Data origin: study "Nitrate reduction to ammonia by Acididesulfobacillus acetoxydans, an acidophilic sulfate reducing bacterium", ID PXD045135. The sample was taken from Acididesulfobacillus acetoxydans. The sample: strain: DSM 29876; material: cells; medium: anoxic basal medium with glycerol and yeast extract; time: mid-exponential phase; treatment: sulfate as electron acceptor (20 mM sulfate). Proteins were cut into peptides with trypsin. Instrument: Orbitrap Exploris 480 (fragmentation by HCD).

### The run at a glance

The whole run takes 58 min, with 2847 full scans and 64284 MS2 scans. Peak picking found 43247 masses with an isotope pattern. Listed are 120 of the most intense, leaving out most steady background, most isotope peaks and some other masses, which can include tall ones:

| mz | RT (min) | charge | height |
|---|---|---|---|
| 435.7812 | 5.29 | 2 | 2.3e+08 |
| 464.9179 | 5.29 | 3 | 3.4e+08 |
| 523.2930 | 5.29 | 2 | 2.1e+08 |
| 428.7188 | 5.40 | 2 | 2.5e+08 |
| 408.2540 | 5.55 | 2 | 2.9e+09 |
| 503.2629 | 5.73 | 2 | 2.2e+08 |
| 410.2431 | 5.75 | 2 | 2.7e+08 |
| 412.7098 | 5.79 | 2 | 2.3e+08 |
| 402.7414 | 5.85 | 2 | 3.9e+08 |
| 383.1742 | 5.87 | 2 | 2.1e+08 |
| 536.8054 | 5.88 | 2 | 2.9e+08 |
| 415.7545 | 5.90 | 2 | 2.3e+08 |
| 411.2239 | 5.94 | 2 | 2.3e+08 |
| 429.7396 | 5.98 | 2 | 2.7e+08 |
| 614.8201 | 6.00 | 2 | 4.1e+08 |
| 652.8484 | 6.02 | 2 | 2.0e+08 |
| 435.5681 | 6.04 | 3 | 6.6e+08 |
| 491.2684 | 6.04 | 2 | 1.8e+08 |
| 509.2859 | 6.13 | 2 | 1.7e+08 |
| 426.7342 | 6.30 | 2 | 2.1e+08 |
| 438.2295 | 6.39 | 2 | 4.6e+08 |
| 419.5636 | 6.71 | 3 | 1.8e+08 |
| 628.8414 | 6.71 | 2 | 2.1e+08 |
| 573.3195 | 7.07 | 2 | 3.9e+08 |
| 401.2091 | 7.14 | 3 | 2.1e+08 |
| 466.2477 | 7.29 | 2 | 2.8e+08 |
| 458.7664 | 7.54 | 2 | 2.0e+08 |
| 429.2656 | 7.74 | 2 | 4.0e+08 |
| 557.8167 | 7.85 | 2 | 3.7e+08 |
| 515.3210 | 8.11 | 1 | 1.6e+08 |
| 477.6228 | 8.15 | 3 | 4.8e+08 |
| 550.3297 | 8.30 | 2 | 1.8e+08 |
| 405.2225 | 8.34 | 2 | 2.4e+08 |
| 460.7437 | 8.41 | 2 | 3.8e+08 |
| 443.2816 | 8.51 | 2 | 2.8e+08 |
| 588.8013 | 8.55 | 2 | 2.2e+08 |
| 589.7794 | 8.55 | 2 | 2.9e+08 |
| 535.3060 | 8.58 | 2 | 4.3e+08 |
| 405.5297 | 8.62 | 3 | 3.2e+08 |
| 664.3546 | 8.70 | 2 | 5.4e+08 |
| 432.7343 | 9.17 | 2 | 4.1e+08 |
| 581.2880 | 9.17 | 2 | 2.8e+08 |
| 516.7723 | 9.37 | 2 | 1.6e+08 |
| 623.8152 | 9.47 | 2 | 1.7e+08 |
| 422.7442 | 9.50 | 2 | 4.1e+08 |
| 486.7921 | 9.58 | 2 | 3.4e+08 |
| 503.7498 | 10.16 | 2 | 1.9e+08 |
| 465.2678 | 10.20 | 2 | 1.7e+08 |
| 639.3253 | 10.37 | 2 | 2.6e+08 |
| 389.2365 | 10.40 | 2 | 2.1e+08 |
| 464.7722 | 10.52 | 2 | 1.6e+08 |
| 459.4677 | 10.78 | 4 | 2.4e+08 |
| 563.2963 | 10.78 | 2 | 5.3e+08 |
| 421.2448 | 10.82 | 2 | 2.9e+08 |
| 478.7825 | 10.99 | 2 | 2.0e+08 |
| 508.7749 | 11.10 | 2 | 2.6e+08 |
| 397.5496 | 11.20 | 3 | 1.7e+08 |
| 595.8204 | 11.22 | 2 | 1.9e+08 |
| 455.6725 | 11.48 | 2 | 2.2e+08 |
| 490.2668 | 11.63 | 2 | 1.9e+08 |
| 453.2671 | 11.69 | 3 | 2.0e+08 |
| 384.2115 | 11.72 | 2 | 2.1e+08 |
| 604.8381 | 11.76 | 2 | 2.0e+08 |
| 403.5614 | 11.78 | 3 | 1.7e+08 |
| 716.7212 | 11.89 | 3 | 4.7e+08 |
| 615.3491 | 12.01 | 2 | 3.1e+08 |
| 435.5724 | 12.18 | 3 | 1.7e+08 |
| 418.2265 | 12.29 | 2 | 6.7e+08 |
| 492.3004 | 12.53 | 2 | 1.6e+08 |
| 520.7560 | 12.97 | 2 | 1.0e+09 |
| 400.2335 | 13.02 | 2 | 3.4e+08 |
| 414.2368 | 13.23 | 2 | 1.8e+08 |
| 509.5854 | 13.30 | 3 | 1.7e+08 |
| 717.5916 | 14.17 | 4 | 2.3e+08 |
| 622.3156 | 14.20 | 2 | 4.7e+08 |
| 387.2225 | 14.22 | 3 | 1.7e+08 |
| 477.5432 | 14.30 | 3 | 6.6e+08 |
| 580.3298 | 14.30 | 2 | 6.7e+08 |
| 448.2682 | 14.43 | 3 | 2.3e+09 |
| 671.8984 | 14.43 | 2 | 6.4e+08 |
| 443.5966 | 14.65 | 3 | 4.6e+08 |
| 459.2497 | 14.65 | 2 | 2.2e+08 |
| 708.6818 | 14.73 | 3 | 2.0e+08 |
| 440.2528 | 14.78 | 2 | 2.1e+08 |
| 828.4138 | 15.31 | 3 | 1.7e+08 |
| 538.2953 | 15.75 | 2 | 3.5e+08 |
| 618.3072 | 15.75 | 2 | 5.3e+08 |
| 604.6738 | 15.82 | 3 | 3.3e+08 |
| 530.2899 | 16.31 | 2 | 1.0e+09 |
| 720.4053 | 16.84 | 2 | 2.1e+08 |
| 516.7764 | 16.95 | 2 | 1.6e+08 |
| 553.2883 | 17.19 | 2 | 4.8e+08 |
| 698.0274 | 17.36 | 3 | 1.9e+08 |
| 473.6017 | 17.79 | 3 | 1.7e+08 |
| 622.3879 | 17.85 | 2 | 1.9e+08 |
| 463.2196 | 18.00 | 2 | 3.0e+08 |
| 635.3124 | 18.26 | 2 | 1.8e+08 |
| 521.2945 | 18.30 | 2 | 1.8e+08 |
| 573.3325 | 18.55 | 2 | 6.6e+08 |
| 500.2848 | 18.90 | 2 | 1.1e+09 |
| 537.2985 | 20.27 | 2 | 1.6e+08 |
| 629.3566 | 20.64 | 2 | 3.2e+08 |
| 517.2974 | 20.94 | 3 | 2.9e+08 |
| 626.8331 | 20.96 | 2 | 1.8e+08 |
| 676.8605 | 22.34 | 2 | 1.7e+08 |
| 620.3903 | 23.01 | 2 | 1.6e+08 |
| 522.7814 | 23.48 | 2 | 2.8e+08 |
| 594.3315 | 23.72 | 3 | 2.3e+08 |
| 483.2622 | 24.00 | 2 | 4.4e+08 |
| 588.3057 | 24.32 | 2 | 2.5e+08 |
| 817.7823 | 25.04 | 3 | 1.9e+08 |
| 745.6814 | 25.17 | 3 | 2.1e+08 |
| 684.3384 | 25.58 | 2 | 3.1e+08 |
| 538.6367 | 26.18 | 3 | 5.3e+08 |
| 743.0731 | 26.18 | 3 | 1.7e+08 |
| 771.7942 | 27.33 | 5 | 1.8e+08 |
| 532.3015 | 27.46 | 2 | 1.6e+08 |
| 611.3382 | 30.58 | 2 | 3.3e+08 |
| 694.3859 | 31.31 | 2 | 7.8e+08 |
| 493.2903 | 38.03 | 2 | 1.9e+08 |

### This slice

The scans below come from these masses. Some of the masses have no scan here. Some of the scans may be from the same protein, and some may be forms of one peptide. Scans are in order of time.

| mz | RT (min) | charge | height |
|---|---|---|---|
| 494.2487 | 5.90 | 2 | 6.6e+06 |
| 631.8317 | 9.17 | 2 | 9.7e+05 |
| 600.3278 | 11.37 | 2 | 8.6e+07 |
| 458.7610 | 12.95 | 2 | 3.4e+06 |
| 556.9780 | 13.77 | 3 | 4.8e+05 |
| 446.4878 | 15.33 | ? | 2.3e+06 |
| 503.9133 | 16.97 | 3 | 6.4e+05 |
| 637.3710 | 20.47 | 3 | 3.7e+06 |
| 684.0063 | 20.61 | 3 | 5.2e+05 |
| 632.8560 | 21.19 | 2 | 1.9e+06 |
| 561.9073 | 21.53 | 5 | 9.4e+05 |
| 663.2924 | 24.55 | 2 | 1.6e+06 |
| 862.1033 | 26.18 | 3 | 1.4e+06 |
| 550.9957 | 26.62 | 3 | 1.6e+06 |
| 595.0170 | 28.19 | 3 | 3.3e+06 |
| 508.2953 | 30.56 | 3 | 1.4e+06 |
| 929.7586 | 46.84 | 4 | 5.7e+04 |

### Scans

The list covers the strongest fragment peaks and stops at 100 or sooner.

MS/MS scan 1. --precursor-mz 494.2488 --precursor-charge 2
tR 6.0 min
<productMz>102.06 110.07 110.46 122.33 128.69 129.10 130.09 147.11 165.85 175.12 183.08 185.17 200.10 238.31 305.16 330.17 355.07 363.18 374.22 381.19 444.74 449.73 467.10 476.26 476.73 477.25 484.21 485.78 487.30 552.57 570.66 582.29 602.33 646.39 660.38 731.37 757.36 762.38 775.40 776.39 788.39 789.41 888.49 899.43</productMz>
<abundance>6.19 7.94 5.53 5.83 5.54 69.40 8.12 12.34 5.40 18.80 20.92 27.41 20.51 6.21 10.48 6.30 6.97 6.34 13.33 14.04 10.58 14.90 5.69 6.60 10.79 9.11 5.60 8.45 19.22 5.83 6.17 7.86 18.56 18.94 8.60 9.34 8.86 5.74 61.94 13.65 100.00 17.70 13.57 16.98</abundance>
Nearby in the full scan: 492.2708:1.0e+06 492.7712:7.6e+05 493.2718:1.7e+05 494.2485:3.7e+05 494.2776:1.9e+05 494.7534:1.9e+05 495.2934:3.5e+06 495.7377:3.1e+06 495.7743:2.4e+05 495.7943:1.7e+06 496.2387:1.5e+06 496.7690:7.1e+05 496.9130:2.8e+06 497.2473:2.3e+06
Ion assignments:
| m/z | ion |
|---|---|
| 175.12 | y1 |
| 374.22 | y3 |
| 487.30 | y4 |
| 602.33 | y5 |
| 731.37 | y6 |
| 788.39 | y7 |
| 200.10 | b2 |
| 899.43 | y8-NH3 |
| 449.73 | y8-H2O++ |
| 183.08 | b2-NH3 |
| 102.06 | imm E |
Match: AQGEDIQAR (prob. 99%)
From: UPF0297 protein DEACI_1494 (DEACI_1494, A0A8S0WG36)

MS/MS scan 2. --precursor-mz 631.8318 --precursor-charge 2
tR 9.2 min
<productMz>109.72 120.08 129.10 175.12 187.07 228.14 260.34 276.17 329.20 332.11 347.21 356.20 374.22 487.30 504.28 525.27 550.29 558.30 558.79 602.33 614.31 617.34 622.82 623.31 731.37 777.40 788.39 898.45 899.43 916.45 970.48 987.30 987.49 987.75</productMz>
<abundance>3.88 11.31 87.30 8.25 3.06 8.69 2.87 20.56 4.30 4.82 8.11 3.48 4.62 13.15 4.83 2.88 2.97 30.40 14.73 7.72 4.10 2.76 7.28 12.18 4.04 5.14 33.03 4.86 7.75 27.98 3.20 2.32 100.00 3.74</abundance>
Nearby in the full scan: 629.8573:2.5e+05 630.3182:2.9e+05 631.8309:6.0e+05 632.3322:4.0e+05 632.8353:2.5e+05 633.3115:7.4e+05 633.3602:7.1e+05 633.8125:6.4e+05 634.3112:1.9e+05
Against scan 1, this peptide measures about 275.17 Da heavier. Recurring here: scan 1's y1, y3, y4, y5, y6 and y7.
Ion assignments:
| m/z | ion |
|---|---|
| 175.12 | y1 |
| 374.22 | y3 |
| 487.30 | y4 |
| 602.33 | y5 |
| 731.37 | y6 |
| 788.39 | y7 |
| 916.45 | y8 |
| 987.49 | y9 |
| 558.30 | y10++ |
| 276.17 | b2 |
| 347.21 | b3 |
| 899.43 | y8-NH3 |
| 329.20 | b3-H2O |
| 187.07 | internal GE |
| 120.08 | imm F |
Match: FKAQGEDIQAR (prob. 99%)
From: UPF0297 protein DEACI_1494 (DEACI_1494, A0A8S0WG36)

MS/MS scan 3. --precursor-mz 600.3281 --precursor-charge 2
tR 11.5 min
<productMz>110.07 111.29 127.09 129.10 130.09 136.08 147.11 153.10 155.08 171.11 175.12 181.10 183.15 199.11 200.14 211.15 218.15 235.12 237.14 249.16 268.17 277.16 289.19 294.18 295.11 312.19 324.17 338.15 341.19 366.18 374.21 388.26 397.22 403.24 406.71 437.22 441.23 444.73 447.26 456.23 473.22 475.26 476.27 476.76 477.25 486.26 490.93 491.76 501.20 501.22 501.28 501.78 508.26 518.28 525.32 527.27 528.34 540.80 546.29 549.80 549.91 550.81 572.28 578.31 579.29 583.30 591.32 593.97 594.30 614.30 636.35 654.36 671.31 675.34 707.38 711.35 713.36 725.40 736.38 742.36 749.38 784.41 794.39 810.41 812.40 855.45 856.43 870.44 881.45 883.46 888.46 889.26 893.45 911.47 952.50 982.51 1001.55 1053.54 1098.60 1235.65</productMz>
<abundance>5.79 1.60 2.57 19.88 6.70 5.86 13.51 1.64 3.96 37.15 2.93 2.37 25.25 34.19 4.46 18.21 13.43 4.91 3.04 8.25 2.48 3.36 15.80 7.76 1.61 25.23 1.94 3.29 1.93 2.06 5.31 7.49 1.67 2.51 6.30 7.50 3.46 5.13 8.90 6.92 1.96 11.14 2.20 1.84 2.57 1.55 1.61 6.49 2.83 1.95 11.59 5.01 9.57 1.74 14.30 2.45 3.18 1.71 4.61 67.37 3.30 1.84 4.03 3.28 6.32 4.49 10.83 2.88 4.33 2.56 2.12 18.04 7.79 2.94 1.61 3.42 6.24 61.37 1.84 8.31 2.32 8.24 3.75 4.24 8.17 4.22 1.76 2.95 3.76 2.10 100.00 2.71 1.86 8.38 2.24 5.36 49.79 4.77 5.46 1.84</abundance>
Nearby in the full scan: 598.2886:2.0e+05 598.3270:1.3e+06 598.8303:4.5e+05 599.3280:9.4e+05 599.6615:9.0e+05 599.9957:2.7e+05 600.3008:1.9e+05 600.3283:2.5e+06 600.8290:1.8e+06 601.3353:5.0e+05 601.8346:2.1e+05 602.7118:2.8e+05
Ion assignments:
| m/z | ion |
|---|---|
| 147.11 | y1 |
| 218.15 | y2 |
| 289.19 | y3 |
| 388.26 | y4 |
| 525.32 | y5 |
| 654.36 | y6 |
| 725.40 | y7 |
| 888.46 | y8 |
| 444.73 | y8++ |
| 1001.55 | y9 |
| 1098.60 | y10 |
| 549.80 | y10++ |
| 199.11 | b2 |
| 312.19 | b3 |
| 475.26 | b4 |
| 546.29 | b5 |
| 675.34 | b6 |
| 812.40 | b7 |
| 406.71 | b7++ |
| 911.47 | b8 |
| 456.23 | b8++ |
| 982.51 | b9 |
| 491.76 | b9++ |
| 1053.54 | b10 |
| 527.27 | b10++ |
| 129.10 | y1-H2O |
| 130.09 | y1-NH3 |
| 200.14 | y2-H2O |
| 636.35 | y6-H2O |
| 870.44 | y8-H2O |
| 540.80 | y10-H2O++ |
| 181.10 | b2-H2O |
| 294.18 | b3-H2O |
| 794.39 | b7-H2O |
| 893.45 | b8-H2O |
| 171.11 | a2 |
| 447.26 | a4 |
| 591.32 | p-H2O++ |
| 183.15 | internal PL-CO |
| 211.15 | internal PL |
| 237.14 | internal HV |
| 249.16 | internal LY-CO |
| 277.16 | internal LY |
| 338.15 | internal AEH |
| 366.18 | internal EHV |
| 374.21 | internal PLY |
| 437.22 | internal AEHV |
| 711.35 | internal PLYAEH |
| 110.07 | imm H |
| 136.08 | imm Y |
Match: TPLYAEHVAAK (prob. 99%)
From: Aminomethyltransferase (gcvT, A0A8S0WQU4)

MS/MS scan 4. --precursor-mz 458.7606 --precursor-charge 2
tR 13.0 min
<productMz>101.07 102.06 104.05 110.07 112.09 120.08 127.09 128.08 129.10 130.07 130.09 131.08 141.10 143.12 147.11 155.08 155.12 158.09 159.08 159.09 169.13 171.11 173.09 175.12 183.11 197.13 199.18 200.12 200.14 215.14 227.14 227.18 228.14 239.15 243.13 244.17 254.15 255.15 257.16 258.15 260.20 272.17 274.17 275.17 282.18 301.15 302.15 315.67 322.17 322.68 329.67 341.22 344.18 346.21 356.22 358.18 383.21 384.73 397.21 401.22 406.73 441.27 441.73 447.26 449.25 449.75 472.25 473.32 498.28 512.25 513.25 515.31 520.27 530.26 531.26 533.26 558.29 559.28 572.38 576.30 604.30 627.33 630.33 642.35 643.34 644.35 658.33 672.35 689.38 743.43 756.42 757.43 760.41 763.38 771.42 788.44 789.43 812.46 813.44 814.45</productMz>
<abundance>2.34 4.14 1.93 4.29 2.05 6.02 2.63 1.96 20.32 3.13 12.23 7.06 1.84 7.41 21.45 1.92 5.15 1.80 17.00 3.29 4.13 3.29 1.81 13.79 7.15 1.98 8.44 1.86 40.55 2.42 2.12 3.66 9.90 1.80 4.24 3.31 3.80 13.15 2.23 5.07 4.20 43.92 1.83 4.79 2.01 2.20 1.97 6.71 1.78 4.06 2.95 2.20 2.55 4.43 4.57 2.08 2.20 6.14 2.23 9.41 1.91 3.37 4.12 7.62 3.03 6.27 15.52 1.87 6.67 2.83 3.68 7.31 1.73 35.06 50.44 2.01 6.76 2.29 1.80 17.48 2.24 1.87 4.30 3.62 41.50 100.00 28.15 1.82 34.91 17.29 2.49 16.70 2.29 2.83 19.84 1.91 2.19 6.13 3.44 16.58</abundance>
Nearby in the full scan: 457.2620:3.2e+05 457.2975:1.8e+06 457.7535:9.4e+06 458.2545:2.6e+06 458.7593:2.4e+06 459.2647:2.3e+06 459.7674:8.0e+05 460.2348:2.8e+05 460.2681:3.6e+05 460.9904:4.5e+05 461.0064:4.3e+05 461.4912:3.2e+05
Ion assignments:
| m/z | ion |
|---|---|
| 147.11 | y1 |
| 275.17 | y2 |
| 346.21 | y3 |
| 447.26 | y4 |
| 576.30 | y5 |
| 689.38 | y6 |
| 228.14 | b2 |
| 341.22 | b3 |
| 642.35 | b6 |
| 129.10 | y1-H2O |
| 130.09 | y1-NH3 |
| 257.16 | y2-H2O |
| 258.15 | y2-NH3 |
| 558.29 | y5-H2O |
| 559.28 | y5-NH3 |
| 672.35 | y6-NH3 |
| 200.14 | a2 |
| 449.75 | p-H2O++ |
| 301.15 | internal TAQ |
| 356.22 | internal LLE |
| 101.07 | imm Q |
| 102.06 | imm E |
Match: NLLETAQK (prob. 99%)
From: Protein FdrA (DEACI_1599, A0A8S0XB95)

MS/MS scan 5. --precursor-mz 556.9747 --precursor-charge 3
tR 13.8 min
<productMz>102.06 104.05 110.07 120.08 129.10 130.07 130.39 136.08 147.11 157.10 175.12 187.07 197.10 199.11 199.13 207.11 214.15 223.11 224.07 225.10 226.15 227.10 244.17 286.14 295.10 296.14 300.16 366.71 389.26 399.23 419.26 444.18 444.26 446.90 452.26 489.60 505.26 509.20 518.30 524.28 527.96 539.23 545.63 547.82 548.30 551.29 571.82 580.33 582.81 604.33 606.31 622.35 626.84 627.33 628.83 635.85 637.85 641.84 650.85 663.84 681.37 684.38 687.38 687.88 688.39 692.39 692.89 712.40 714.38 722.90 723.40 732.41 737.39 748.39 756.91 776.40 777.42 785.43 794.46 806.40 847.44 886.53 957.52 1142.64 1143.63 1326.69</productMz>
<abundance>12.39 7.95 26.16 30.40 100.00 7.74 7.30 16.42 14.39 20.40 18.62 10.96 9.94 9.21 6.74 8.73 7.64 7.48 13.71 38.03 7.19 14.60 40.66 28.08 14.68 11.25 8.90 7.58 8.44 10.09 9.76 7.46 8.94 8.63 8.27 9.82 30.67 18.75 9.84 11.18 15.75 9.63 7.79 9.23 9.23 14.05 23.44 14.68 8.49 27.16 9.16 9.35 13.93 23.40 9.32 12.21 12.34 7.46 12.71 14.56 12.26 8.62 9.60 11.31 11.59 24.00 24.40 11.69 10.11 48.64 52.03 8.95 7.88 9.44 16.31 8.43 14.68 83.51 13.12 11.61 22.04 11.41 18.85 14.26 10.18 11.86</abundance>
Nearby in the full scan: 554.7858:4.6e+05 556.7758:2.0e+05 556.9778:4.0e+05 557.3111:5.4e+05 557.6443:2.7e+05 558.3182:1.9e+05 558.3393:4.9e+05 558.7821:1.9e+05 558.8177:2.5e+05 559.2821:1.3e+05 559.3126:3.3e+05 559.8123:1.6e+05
Ion assignments:
| m/z | ion |
|---|---|
| 147.11 | y1 |
| 244.17 | y2 |
| 452.26 | y4 |
| 580.33 | y5 |
| 681.37 | y6 |
| 794.46 | y7 |
| 957.52 | y8 |
| 1142.64 | y10 |
| 571.82 | y10++ |
| 635.85 | y11++ |
| 692.39 | y12++ |
| 756.91 | y13++ |
| 785.43 | y14++ |
| 157.10 | b2 |
| 286.14 | b3 |
| 399.23 | b4 |
| 712.40 | b7 |
| 226.15 | y2-H2O |
| 777.42 | y7-NH3 |
| 626.84 | y11-H2O++ |
| 627.33 | y11-NH3++ |
| 748.39 | y13-NH3++ |
| 129.10 | a2 |
| 187.07 | internal GE |
| 300.16 | internal GEL |
| 102.06 | imm E |
| 110.07 | imm H |
| 136.08 | imm Y |
| 692.89 | y12++ isotope |
Match: VGELQGKYLTQHAPK (prob. 99%)
From: D-xylose-binding periplasmic protein (DEACI_2805, A0A8S0XCH0)

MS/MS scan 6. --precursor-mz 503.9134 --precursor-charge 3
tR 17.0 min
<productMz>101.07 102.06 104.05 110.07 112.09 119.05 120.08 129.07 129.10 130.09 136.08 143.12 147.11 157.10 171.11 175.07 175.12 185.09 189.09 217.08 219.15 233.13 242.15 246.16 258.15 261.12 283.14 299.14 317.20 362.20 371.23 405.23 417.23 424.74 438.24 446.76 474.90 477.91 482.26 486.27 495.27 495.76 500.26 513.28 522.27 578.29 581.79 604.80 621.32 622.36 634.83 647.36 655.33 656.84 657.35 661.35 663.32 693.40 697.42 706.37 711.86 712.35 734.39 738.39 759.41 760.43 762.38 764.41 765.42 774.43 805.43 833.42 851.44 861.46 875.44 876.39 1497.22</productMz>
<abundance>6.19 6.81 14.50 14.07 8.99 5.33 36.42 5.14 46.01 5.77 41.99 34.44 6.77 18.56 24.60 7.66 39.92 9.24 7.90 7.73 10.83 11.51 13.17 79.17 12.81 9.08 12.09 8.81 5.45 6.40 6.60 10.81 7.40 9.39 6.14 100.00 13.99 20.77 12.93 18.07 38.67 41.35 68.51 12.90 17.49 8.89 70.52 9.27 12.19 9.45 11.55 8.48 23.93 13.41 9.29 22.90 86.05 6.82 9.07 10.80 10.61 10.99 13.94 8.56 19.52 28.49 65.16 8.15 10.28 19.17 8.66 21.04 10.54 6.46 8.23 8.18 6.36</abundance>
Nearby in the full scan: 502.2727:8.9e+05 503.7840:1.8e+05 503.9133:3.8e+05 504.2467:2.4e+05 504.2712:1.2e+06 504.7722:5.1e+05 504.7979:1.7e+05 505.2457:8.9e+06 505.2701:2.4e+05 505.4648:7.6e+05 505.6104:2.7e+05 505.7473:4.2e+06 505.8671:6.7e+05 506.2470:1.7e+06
Ion assignments:
| m/z | ion |
|---|---|
| 175.12 | y1 |
| 405.23 | y3 |
| 500.26 | y8++ |
| 581.79 | y9++ |
| 663.32 | y10++ |
| 711.86 | y11++ |
| 474.90 | y11+++ |
| 185.09 | b2 |
| 876.39 | b7-NH3 |
| 157.10 | a2 |
| 102.06 | imm E |
| 104.05 | imm M |
| 112.09 | imm R-NH3 |
| 136.08 | imm Y |
Match: SPYYPERPDMVR (prob. 99%)
From: Glycosyl transferase (DEACI_0989, A0A8S0XAS9)

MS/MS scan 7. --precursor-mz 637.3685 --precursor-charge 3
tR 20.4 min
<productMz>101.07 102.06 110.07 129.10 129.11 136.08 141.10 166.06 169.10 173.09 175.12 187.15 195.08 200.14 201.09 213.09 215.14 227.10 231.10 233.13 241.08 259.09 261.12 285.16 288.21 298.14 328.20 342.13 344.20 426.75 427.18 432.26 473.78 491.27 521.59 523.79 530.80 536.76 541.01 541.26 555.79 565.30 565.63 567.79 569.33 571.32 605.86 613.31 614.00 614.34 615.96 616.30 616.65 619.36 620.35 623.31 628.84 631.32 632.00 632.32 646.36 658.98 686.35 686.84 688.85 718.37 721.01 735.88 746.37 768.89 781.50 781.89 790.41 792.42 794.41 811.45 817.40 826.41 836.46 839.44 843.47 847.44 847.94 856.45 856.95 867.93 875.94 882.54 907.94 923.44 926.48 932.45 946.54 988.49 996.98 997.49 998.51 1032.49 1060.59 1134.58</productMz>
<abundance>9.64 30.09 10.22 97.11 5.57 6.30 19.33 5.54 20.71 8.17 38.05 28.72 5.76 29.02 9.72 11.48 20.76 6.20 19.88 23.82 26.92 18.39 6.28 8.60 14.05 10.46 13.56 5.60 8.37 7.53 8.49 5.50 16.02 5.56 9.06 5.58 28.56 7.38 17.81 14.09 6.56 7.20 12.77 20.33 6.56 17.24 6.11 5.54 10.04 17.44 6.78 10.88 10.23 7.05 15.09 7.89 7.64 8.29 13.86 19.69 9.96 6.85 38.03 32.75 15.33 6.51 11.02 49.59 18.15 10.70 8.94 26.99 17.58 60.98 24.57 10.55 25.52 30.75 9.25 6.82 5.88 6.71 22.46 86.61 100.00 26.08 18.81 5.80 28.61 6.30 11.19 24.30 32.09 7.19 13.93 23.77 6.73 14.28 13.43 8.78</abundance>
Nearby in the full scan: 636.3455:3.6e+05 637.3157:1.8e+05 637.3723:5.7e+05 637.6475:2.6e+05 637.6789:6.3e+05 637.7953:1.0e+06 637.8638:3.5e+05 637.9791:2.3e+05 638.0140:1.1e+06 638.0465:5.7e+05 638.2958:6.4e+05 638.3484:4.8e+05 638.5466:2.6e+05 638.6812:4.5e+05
Ion assignments: no assignments
Match: no reliable match

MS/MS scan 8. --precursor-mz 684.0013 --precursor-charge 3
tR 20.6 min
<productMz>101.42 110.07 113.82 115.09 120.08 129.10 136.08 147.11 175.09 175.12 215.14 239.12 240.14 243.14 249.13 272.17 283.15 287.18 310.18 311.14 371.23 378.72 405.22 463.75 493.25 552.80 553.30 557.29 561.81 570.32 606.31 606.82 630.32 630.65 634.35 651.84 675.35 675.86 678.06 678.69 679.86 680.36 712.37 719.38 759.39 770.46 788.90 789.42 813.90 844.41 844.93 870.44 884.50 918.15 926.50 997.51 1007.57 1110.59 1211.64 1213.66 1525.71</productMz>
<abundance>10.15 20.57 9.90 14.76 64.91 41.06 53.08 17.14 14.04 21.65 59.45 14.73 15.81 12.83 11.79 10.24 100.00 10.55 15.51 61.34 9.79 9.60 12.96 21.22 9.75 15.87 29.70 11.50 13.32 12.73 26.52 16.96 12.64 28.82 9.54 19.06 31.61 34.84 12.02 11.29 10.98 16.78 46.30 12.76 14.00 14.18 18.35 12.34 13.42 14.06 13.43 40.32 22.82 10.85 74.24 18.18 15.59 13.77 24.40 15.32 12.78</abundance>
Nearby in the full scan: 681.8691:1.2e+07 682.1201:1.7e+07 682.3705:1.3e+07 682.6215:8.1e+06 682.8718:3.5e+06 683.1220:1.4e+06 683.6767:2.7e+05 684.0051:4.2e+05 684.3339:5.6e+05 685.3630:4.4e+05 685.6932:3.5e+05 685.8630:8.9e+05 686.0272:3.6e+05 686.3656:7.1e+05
Ion assignments:
| m/z | ion |
|---|---|
| 215.14 | y2 |
| 926.50 | y9 |
| 463.75 | y9++ |
| 1211.64 | y12 |
| 606.31 | y12++ |
| 813.90 | y16++ |
| 870.44 | y17++ |
| 311.14 | b2 |
| 283.15 | a2 |
| 120.08 | imm F |
| 136.08 | imm Y |
Match: FYLEDGNPSTPGADKDKPV (prob. 90%)
From: UPF0297 protein DEACI_1494 (DEACI_1494, A0A8S0WG36)

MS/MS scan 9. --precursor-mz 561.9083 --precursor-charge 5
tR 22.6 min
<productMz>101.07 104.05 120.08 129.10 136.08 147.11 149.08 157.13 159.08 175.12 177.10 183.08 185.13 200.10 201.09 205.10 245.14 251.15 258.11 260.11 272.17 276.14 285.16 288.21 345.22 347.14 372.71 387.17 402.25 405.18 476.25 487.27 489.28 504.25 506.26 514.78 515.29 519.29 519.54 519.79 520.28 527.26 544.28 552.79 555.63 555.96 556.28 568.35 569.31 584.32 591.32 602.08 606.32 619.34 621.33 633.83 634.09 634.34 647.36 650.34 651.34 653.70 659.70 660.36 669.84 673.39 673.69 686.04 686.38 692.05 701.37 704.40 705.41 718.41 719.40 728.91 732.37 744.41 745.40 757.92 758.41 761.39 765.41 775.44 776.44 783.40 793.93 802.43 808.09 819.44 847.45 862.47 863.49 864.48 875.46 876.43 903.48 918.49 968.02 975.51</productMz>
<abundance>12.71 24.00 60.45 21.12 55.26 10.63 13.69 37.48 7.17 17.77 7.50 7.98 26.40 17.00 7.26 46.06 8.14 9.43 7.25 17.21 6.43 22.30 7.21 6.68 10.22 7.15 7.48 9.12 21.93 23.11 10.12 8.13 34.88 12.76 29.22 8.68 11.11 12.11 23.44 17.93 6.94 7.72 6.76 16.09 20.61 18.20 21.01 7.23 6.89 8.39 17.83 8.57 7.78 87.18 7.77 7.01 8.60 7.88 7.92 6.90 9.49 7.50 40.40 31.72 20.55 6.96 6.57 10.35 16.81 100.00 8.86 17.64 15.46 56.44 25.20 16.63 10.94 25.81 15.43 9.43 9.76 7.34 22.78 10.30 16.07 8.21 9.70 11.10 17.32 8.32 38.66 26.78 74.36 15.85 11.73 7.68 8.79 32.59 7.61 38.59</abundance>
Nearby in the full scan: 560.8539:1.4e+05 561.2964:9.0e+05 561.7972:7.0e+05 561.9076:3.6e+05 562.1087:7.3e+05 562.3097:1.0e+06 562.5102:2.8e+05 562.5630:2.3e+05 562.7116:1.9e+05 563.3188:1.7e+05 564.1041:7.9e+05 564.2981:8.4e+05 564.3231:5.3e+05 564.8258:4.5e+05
Ion assignments:
| m/z | ion |
|---|---|
| 175.12 | y1 |
| 288.21 | y2 |
| 345.22 | y3 |
| 402.25 | y4 |
| 489.28 | y5 |
| 245.14 | y5++ |
| 673.39 | y7 |
| 584.32 | y16+++ |
| 659.70 | y18+++ |
| 692.05 | y19+++ |
| 765.41 | y21+++ |
| 808.09 | y22+++ |
| 185.13 | b2 |
| 569.31 | b6 |
| 732.37 | b7 |
| 157.13 | a2 |
| 101.07 | imm Q |
| 136.08 | imm Y |
Match: ALAQQGYPPEGRPYRPHITLASGGIR (prob. 99%)
From: RNA 2',3'-cyclic phosphodiesterase (DEACI_0345, A0A8S0X6E8)
Probably co-isolated: FGAEVLETTR [z=2] - b2 205.10, b3 276.14, b4 405.18, b5 504.25, y4 506.26, y5 619.34, y6 718.41, y7 847.45, y8 918.49, y9 975.51

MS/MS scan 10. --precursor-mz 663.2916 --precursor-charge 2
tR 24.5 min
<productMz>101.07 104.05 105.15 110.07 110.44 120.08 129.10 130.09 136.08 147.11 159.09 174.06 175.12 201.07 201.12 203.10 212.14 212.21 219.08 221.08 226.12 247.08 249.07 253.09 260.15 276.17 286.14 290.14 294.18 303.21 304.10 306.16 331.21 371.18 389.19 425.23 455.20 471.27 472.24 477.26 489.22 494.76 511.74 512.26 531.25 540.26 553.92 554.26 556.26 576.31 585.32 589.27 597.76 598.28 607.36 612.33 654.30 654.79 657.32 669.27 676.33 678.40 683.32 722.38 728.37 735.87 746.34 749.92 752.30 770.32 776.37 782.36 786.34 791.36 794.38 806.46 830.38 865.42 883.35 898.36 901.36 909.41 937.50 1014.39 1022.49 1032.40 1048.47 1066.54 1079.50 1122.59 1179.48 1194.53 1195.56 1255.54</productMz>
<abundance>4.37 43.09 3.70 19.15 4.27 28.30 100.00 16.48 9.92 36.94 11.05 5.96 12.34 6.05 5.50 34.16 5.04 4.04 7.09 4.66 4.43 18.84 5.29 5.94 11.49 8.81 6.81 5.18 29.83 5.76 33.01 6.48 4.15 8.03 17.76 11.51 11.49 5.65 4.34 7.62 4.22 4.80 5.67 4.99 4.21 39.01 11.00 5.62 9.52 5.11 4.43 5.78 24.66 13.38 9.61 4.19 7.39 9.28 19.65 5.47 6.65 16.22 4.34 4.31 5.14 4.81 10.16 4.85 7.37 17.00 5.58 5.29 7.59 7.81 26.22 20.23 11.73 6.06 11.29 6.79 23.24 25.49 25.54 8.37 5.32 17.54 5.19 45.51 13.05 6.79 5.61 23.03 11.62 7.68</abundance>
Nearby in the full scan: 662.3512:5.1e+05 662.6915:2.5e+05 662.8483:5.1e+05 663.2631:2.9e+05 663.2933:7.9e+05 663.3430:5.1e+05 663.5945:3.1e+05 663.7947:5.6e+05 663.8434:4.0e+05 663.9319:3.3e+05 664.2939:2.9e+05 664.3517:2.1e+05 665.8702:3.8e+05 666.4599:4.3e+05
Ion assignments:
| m/z | ion |
|---|---|
| 147.11 | y1 |
| 294.18 | y2 |
| 425.23 | y3 |
| 556.26 | y4 |
| 657.32 | y5 |
| 794.38 | y6 |
| 909.41 | y7 |
| 455.20 | y7++ |
| 1022.49 | y8 |
| 511.74 | y8++ |
| 1079.50 | y9 |
| 540.26 | y9++ |
| 1194.53 | y10 |
| 597.76 | y10++ |
| 247.08 | b2 |
| 304.10 | b3 |
| 669.27 | b6 |
| 770.32 | b7 |
| 901.36 | b8 |
| 1032.40 | b9 |
| 1179.48 | b10 |
| 129.10 | y1-H2O |
| 130.09 | y1-NH3 |
| 276.17 | y2-H2O |
| 776.37 | y6-H2O |
| 531.25 | y9-H2O++ |
| 589.27 | y10-NH3++ |
| 752.30 | b7-H2O |
| 883.35 | b8-H2O |
| 1014.39 | b9-H2O |
| 219.08 | a2 |
| 654.30 | p-H2O++ |
| 654.79 | p-NH3++ |
| 253.09 | internal DH |
| 286.14 | internal DGL |
| 104.05 | imm M |
| 110.07 | imm H |
| 120.08 | imm F |
Match: MDGLDHTMMFK (prob. 99%)
From: UPF0297 protein DEACI_1494 (DEACI_1494, A0A8S0WG36)

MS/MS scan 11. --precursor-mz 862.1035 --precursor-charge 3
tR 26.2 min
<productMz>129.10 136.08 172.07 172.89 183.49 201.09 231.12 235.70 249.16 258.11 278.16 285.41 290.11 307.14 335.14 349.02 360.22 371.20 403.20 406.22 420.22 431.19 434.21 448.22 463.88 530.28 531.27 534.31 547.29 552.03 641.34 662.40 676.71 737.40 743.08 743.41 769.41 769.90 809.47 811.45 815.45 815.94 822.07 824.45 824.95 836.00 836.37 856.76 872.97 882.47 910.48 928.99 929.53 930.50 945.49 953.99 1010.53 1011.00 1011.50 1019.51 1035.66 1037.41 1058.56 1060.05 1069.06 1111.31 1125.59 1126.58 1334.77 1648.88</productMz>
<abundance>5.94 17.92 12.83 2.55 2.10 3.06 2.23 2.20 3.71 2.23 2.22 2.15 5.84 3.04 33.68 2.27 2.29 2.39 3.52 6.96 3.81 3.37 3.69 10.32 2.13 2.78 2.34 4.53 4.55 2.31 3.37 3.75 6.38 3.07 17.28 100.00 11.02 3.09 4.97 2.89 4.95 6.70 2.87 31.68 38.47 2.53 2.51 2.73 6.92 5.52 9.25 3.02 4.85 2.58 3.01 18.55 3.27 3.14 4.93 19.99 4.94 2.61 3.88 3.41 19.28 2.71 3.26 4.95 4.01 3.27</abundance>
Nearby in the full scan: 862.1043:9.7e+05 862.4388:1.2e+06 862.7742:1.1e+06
Ion assignments:
| m/z | ion |
|---|---|
| 278.16 | y2 |
| 406.22 | y4 |
| 534.31 | y5 |
| 662.40 | y6 |
| 809.47 | y7 |
| 1035.66 | y9 |
| 1334.77 | y12 |
| 824.45 | y15++ |
| 910.48 | y17++ |
| 953.99 | y18++ |
| 1019.51 | y19++ |
| 1069.06 | y20++ |
| 1125.59 | y21++ |
| 172.07 | b2 |
| 335.14 | b3 |
| 448.22 | b4 |
| 547.29 | b5 |
| 129.10 | y1-H2O |
| 815.45 | y15-H2O++ |
| 815.94 | y15-NH3++ |
| 872.97 | y16-H2O++ |
| 945.49 | y18-NH3++ |
| 1011.00 | y19-NH3++ |
| 1060.05 | y20-H2O++ |
| 431.19 | b4-NH3 |
| 307.14 | a3 |
| 420.22 | a4 |
| 231.12 | internal VM |
| 136.08 | imm Y |
| 824.95 | y15++ isotope |
Match: GNYIVMSGDPTDNNALLFKKGAMK (prob. 99%)
From: D-xylose-binding periplasmic protein (DEACI_2805, A0A8S0XCH0)

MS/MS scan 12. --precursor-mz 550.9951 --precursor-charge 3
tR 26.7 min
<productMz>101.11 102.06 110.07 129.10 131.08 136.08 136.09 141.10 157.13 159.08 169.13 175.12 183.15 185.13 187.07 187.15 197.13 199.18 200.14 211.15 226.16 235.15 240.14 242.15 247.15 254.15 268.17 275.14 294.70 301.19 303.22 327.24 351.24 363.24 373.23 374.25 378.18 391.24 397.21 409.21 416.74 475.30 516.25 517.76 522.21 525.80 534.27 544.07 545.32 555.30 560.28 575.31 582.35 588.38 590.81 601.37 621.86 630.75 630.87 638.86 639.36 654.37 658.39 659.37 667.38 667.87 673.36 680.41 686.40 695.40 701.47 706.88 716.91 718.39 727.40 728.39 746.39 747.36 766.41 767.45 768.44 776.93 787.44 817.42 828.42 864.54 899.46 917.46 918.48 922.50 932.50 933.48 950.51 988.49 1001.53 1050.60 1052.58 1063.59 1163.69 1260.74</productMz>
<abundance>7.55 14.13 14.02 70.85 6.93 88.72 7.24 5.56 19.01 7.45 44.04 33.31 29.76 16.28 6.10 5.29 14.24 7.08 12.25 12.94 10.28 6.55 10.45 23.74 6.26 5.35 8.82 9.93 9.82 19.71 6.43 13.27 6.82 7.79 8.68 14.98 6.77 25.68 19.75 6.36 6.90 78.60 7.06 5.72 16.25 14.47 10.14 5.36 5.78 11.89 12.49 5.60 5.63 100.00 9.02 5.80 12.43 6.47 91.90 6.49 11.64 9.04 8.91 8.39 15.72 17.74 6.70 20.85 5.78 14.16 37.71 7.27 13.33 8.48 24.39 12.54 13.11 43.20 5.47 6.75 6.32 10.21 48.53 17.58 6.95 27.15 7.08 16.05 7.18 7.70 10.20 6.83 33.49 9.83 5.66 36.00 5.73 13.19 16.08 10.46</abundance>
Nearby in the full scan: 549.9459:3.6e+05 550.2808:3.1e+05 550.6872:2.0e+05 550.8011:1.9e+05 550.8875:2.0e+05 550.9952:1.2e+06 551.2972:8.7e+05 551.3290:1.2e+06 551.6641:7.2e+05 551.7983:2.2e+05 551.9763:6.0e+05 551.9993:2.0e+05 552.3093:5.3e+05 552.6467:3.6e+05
Ion assignments:
| m/z | ion |
|---|---|
| 175.12 | y1 |
| 303.22 | y2 |
| 374.25 | y3 |
| 475.30 | y4 |
| 588.38 | y5 |
| 294.70 | y5++ |
| 701.47 | y6 |
| 351.24 | y6++ |
| 864.54 | y7 |
| 1050.60 | y9 |
| 525.80 | y9++ |
| 1163.69 | y10 |
| 582.35 | y10++ |
| 1260.74 | y11 |
| 630.87 | y11++ |
| 680.41 | y12++ |
| 391.24 | b3 |
| 601.37 | b5 |
| 301.19 | b5++ |
| 658.39 | b6 |
| 787.44 | b7 |
| 950.51 | b8 |
| 1063.59 | b9 |
| 639.36 | b11++ |
| 621.86 | y11-H2O++ |
| 275.14 | b2-NH3 |
| 373.23 | b3-H2O |
| 932.50 | b8-H2O |
| 933.48 | b8-NH3 |
| 101.11 | a1 |
| 363.24 | a3 |
| 545.32 | p-NH3+++ |
| 159.08 | internal GE-CO |
| 169.13 | internal VP-CO |
| 183.15 | internal PL-CO |
| 187.07 | internal GE |
| 197.13 | internal VP |
| 200.14 | internal AK |
| 211.15 | internal PL |
| 268.17 | internal PLG |
| 397.21 | internal PLGE |
| 673.36 | internal PLGEYL |
| 102.06 | imm E |
| 136.08 | imm Y |
Match: KYVPLGEYLLTAKR (prob. 99%)
From: RNA 2',3'-cyclic phosphodiesterase (DEACI_0345, A0A8S0X6E8)

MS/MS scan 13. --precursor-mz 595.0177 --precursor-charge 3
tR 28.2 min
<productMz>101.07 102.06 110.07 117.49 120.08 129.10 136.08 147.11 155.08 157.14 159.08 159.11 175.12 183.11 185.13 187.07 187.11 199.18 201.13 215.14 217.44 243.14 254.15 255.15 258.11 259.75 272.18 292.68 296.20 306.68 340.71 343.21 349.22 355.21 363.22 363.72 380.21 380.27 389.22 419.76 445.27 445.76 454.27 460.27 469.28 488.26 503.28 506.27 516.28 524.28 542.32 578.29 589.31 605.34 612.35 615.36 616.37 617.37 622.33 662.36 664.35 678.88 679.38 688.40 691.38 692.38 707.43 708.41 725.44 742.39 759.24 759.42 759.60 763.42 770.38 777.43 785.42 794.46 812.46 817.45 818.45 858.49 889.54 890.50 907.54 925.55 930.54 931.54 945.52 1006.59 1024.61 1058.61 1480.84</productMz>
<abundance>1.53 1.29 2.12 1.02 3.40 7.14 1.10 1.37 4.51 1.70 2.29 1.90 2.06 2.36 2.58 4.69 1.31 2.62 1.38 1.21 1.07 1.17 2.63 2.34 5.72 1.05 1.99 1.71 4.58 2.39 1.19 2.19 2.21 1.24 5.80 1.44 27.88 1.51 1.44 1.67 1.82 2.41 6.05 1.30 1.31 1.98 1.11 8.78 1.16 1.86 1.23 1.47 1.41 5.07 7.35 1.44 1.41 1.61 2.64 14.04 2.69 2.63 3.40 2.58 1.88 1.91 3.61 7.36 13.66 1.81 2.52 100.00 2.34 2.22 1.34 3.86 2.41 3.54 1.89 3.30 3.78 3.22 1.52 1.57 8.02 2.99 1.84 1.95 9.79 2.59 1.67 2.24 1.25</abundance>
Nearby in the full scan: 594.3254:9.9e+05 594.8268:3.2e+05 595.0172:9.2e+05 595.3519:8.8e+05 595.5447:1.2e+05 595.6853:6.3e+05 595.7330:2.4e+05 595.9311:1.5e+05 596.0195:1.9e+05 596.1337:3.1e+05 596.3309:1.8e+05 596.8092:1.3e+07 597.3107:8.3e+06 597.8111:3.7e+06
Ion assignments:
| m/z | ion |
|---|---|
| 175.12 | y1 |
| 272.18 | y2 |
| 343.21 | y3 |
| 506.27 | y4 |
| 605.34 | y5 |
| 662.36 | y6 |
| 759.42 | y7 |
| 380.21 | y7++ |
| 858.49 | y8 |
| 945.52 | y9 |
| 1058.61 | y10 |
| 612.35 | b6 |
| 306.68 | b6++ |
| 725.44 | b7 |
| 363.22 | b7++ |
| 419.76 | b8++ |
| 925.55 | b9 |
| 1024.61 | b10 |
| 255.15 | y2-NH3 |
| 742.39 | y7-NH3 |
| 120.08 | b2-H2O++ |
| 524.28 | b5-NH3 |
| 707.43 | b7-H2O |
| 708.41 | b7-NH3 |
| 907.54 | b9-H2O |
| 454.27 | b9-H2O++ |
| 1006.59 | b10-H2O |
| 101.07 | a1 |
| 155.08 | internal PG |
| 157.14 | internal LA-CO |
| 159.11 | internal SV-CO |
| 183.11 | internal IS-H2O |
| 185.13 | internal LA |
| 187.11 | internal SV |
| 201.13 | internal IS |
| 254.15 | internal VPG |
| 136.08 | imm Y |
Match: QKGNLALISVPGVYAPR (prob. 99%)
From: Protein FdrA (DEACI_1599, A0A8S0XB95)

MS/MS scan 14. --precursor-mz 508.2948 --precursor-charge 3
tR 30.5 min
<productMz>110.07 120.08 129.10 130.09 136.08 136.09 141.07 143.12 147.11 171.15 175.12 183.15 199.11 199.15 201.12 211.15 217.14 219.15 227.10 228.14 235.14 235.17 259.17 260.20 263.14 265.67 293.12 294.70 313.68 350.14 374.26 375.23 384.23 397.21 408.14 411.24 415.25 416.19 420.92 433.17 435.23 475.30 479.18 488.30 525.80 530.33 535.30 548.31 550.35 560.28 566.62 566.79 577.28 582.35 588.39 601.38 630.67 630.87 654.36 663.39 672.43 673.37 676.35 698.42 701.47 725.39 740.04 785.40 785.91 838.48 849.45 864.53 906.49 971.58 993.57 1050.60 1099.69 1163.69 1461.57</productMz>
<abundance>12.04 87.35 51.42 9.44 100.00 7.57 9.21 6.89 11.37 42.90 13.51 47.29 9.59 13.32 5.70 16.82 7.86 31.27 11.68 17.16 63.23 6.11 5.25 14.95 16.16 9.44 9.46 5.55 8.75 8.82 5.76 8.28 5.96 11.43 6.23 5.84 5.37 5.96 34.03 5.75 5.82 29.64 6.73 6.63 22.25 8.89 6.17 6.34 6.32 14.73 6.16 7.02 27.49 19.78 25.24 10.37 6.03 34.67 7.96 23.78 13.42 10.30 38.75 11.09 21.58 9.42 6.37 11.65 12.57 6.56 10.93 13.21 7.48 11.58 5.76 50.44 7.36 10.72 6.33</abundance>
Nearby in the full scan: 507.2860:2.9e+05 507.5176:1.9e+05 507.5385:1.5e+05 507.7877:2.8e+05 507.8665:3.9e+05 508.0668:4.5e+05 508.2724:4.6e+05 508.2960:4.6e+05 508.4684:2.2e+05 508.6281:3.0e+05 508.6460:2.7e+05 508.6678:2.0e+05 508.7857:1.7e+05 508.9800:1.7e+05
Relative to scan 12, the neutral mass is about 128.10 Da lighter. The peaks in common include scan 12's y5++, y6, y7, y9, y9++, y10, y10++ and y11++. Moved by the same mass: that scan's b3 to 263.14 (b2 here).
Ion assignments:
| m/z | ion |
|---|---|
| 175.12 | y1 |
| 374.26 | y3 |
| 475.30 | y4 |
| 588.39 | y5 |
| 294.70 | y5++ |
| 701.47 | y6 |
| 864.53 | y7 |
| 993.57 | y8 |
| 1050.60 | y9 |
| 525.80 | y9++ |
| 1163.69 | y10 |
| 582.35 | y10++ |
| 630.87 | y11++ |
| 420.92 | y11+++ |
| 263.14 | b2 |
| 235.14 | a2 |
| 350.14 | internal GEY |
| 397.21 | internal PLGE |
| 560.28 | internal PLGEY |
| 136.08 | imm Y |
Match: YVPLGEYLLTAKR (prob. 99%)
From: RNA 2',3'-cyclic phosphodiesterase (DEACI_0345, A0A8S0X6E8)

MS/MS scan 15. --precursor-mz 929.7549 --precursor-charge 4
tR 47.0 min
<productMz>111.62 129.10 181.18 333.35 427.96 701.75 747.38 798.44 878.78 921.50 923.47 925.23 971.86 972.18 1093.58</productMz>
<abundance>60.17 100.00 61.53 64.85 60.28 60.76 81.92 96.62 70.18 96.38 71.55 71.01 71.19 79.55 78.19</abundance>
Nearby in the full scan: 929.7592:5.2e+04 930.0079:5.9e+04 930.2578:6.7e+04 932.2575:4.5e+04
Ion assignments: no assignments
Match: unknown

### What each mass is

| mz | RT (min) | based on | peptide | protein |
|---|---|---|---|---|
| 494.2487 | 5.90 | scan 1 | AQGEDIQAR | UPF0297 protein DEACI_1494 (A0A8S0WG36) |
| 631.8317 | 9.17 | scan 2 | FKAQGEDIQAR | UPF0297 protein DEACI_1494 (A0A8S0WG36) |
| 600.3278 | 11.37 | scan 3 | TPLYAEHVAAK | gcvT |
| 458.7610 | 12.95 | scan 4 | NLLETAQK | Protein FdrA (A0A8S0XB95) |
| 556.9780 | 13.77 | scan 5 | VGELQGKYLTQHAPK | D-xylose-binding periplasmic protein (A0A8S0XCH0) |
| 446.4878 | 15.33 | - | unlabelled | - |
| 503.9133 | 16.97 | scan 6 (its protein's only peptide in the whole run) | SPYYPERPDMVR | Glycosyl transferase (A0A8S0XAS9) (rests on one peptide) |
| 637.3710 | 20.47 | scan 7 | unlabelled | - |
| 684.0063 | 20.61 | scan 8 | FYLEDGNPSTPGADKDKPV | UPF0297 protein DEACI_1494 (A0A8S0WG36) |
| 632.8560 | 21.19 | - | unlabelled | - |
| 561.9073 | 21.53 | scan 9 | ALAQQGYPPEGRPYRPHITLASGGIR | RNA 2',3'-cyclic phosphodiesterase (A0A8S0X6E8) |
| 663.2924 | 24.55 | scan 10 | MDGLDHTMMFK | UPF0297 protein DEACI_1494 (A0A8S0WG36) |
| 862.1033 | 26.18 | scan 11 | GNYIVMSGDPTDNNALLFKKGAMK | D-xylose-binding periplasmic protein (A0A8S0XCH0) |
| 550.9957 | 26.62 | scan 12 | KYVPLGEYLLTAKR | RNA 2',3'-cyclic phosphodiesterase (A0A8S0X6E8) |
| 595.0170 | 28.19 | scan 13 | QKGNLALISVPGVYAPR | Protein FdrA (A0A8S0XB95) |
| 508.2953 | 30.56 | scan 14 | YVPLGEYLLTAKR | RNA 2',3'-cyclic phosphodiesterase (A0A8S0X6E8) |
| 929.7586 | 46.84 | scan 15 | unlabelled | - |

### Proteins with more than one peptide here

- Scans 1, 2, 8 and 10: 4 peptides of UPF0297 protein DEACI_1494 (DEACI_1494, A0A8S0WG36). These scans cover residues 1-20 and 78-96 of its 96 residues.
- Scans 4 and 13: 2 peptides of Protein FdrA (DEACI_1599, A0A8S0XB95). These scans cover residues 111-127 and 299-306 of its 516 residues.
- Scans 5 and 11: 2 peptides of D-xylose-binding periplasmic protein (DEACI_2805, A0A8S0XCH0). These scans cover residues 151-189 of its 352 residues.
- Scans 9, 12 and 14: 3 peptides of RNA 2',3'-cyclic phosphodiesterase (DEACI_0345, A0A8S0X6E8). These scans cover residues 109-134 and 167-180 of its 183 residues.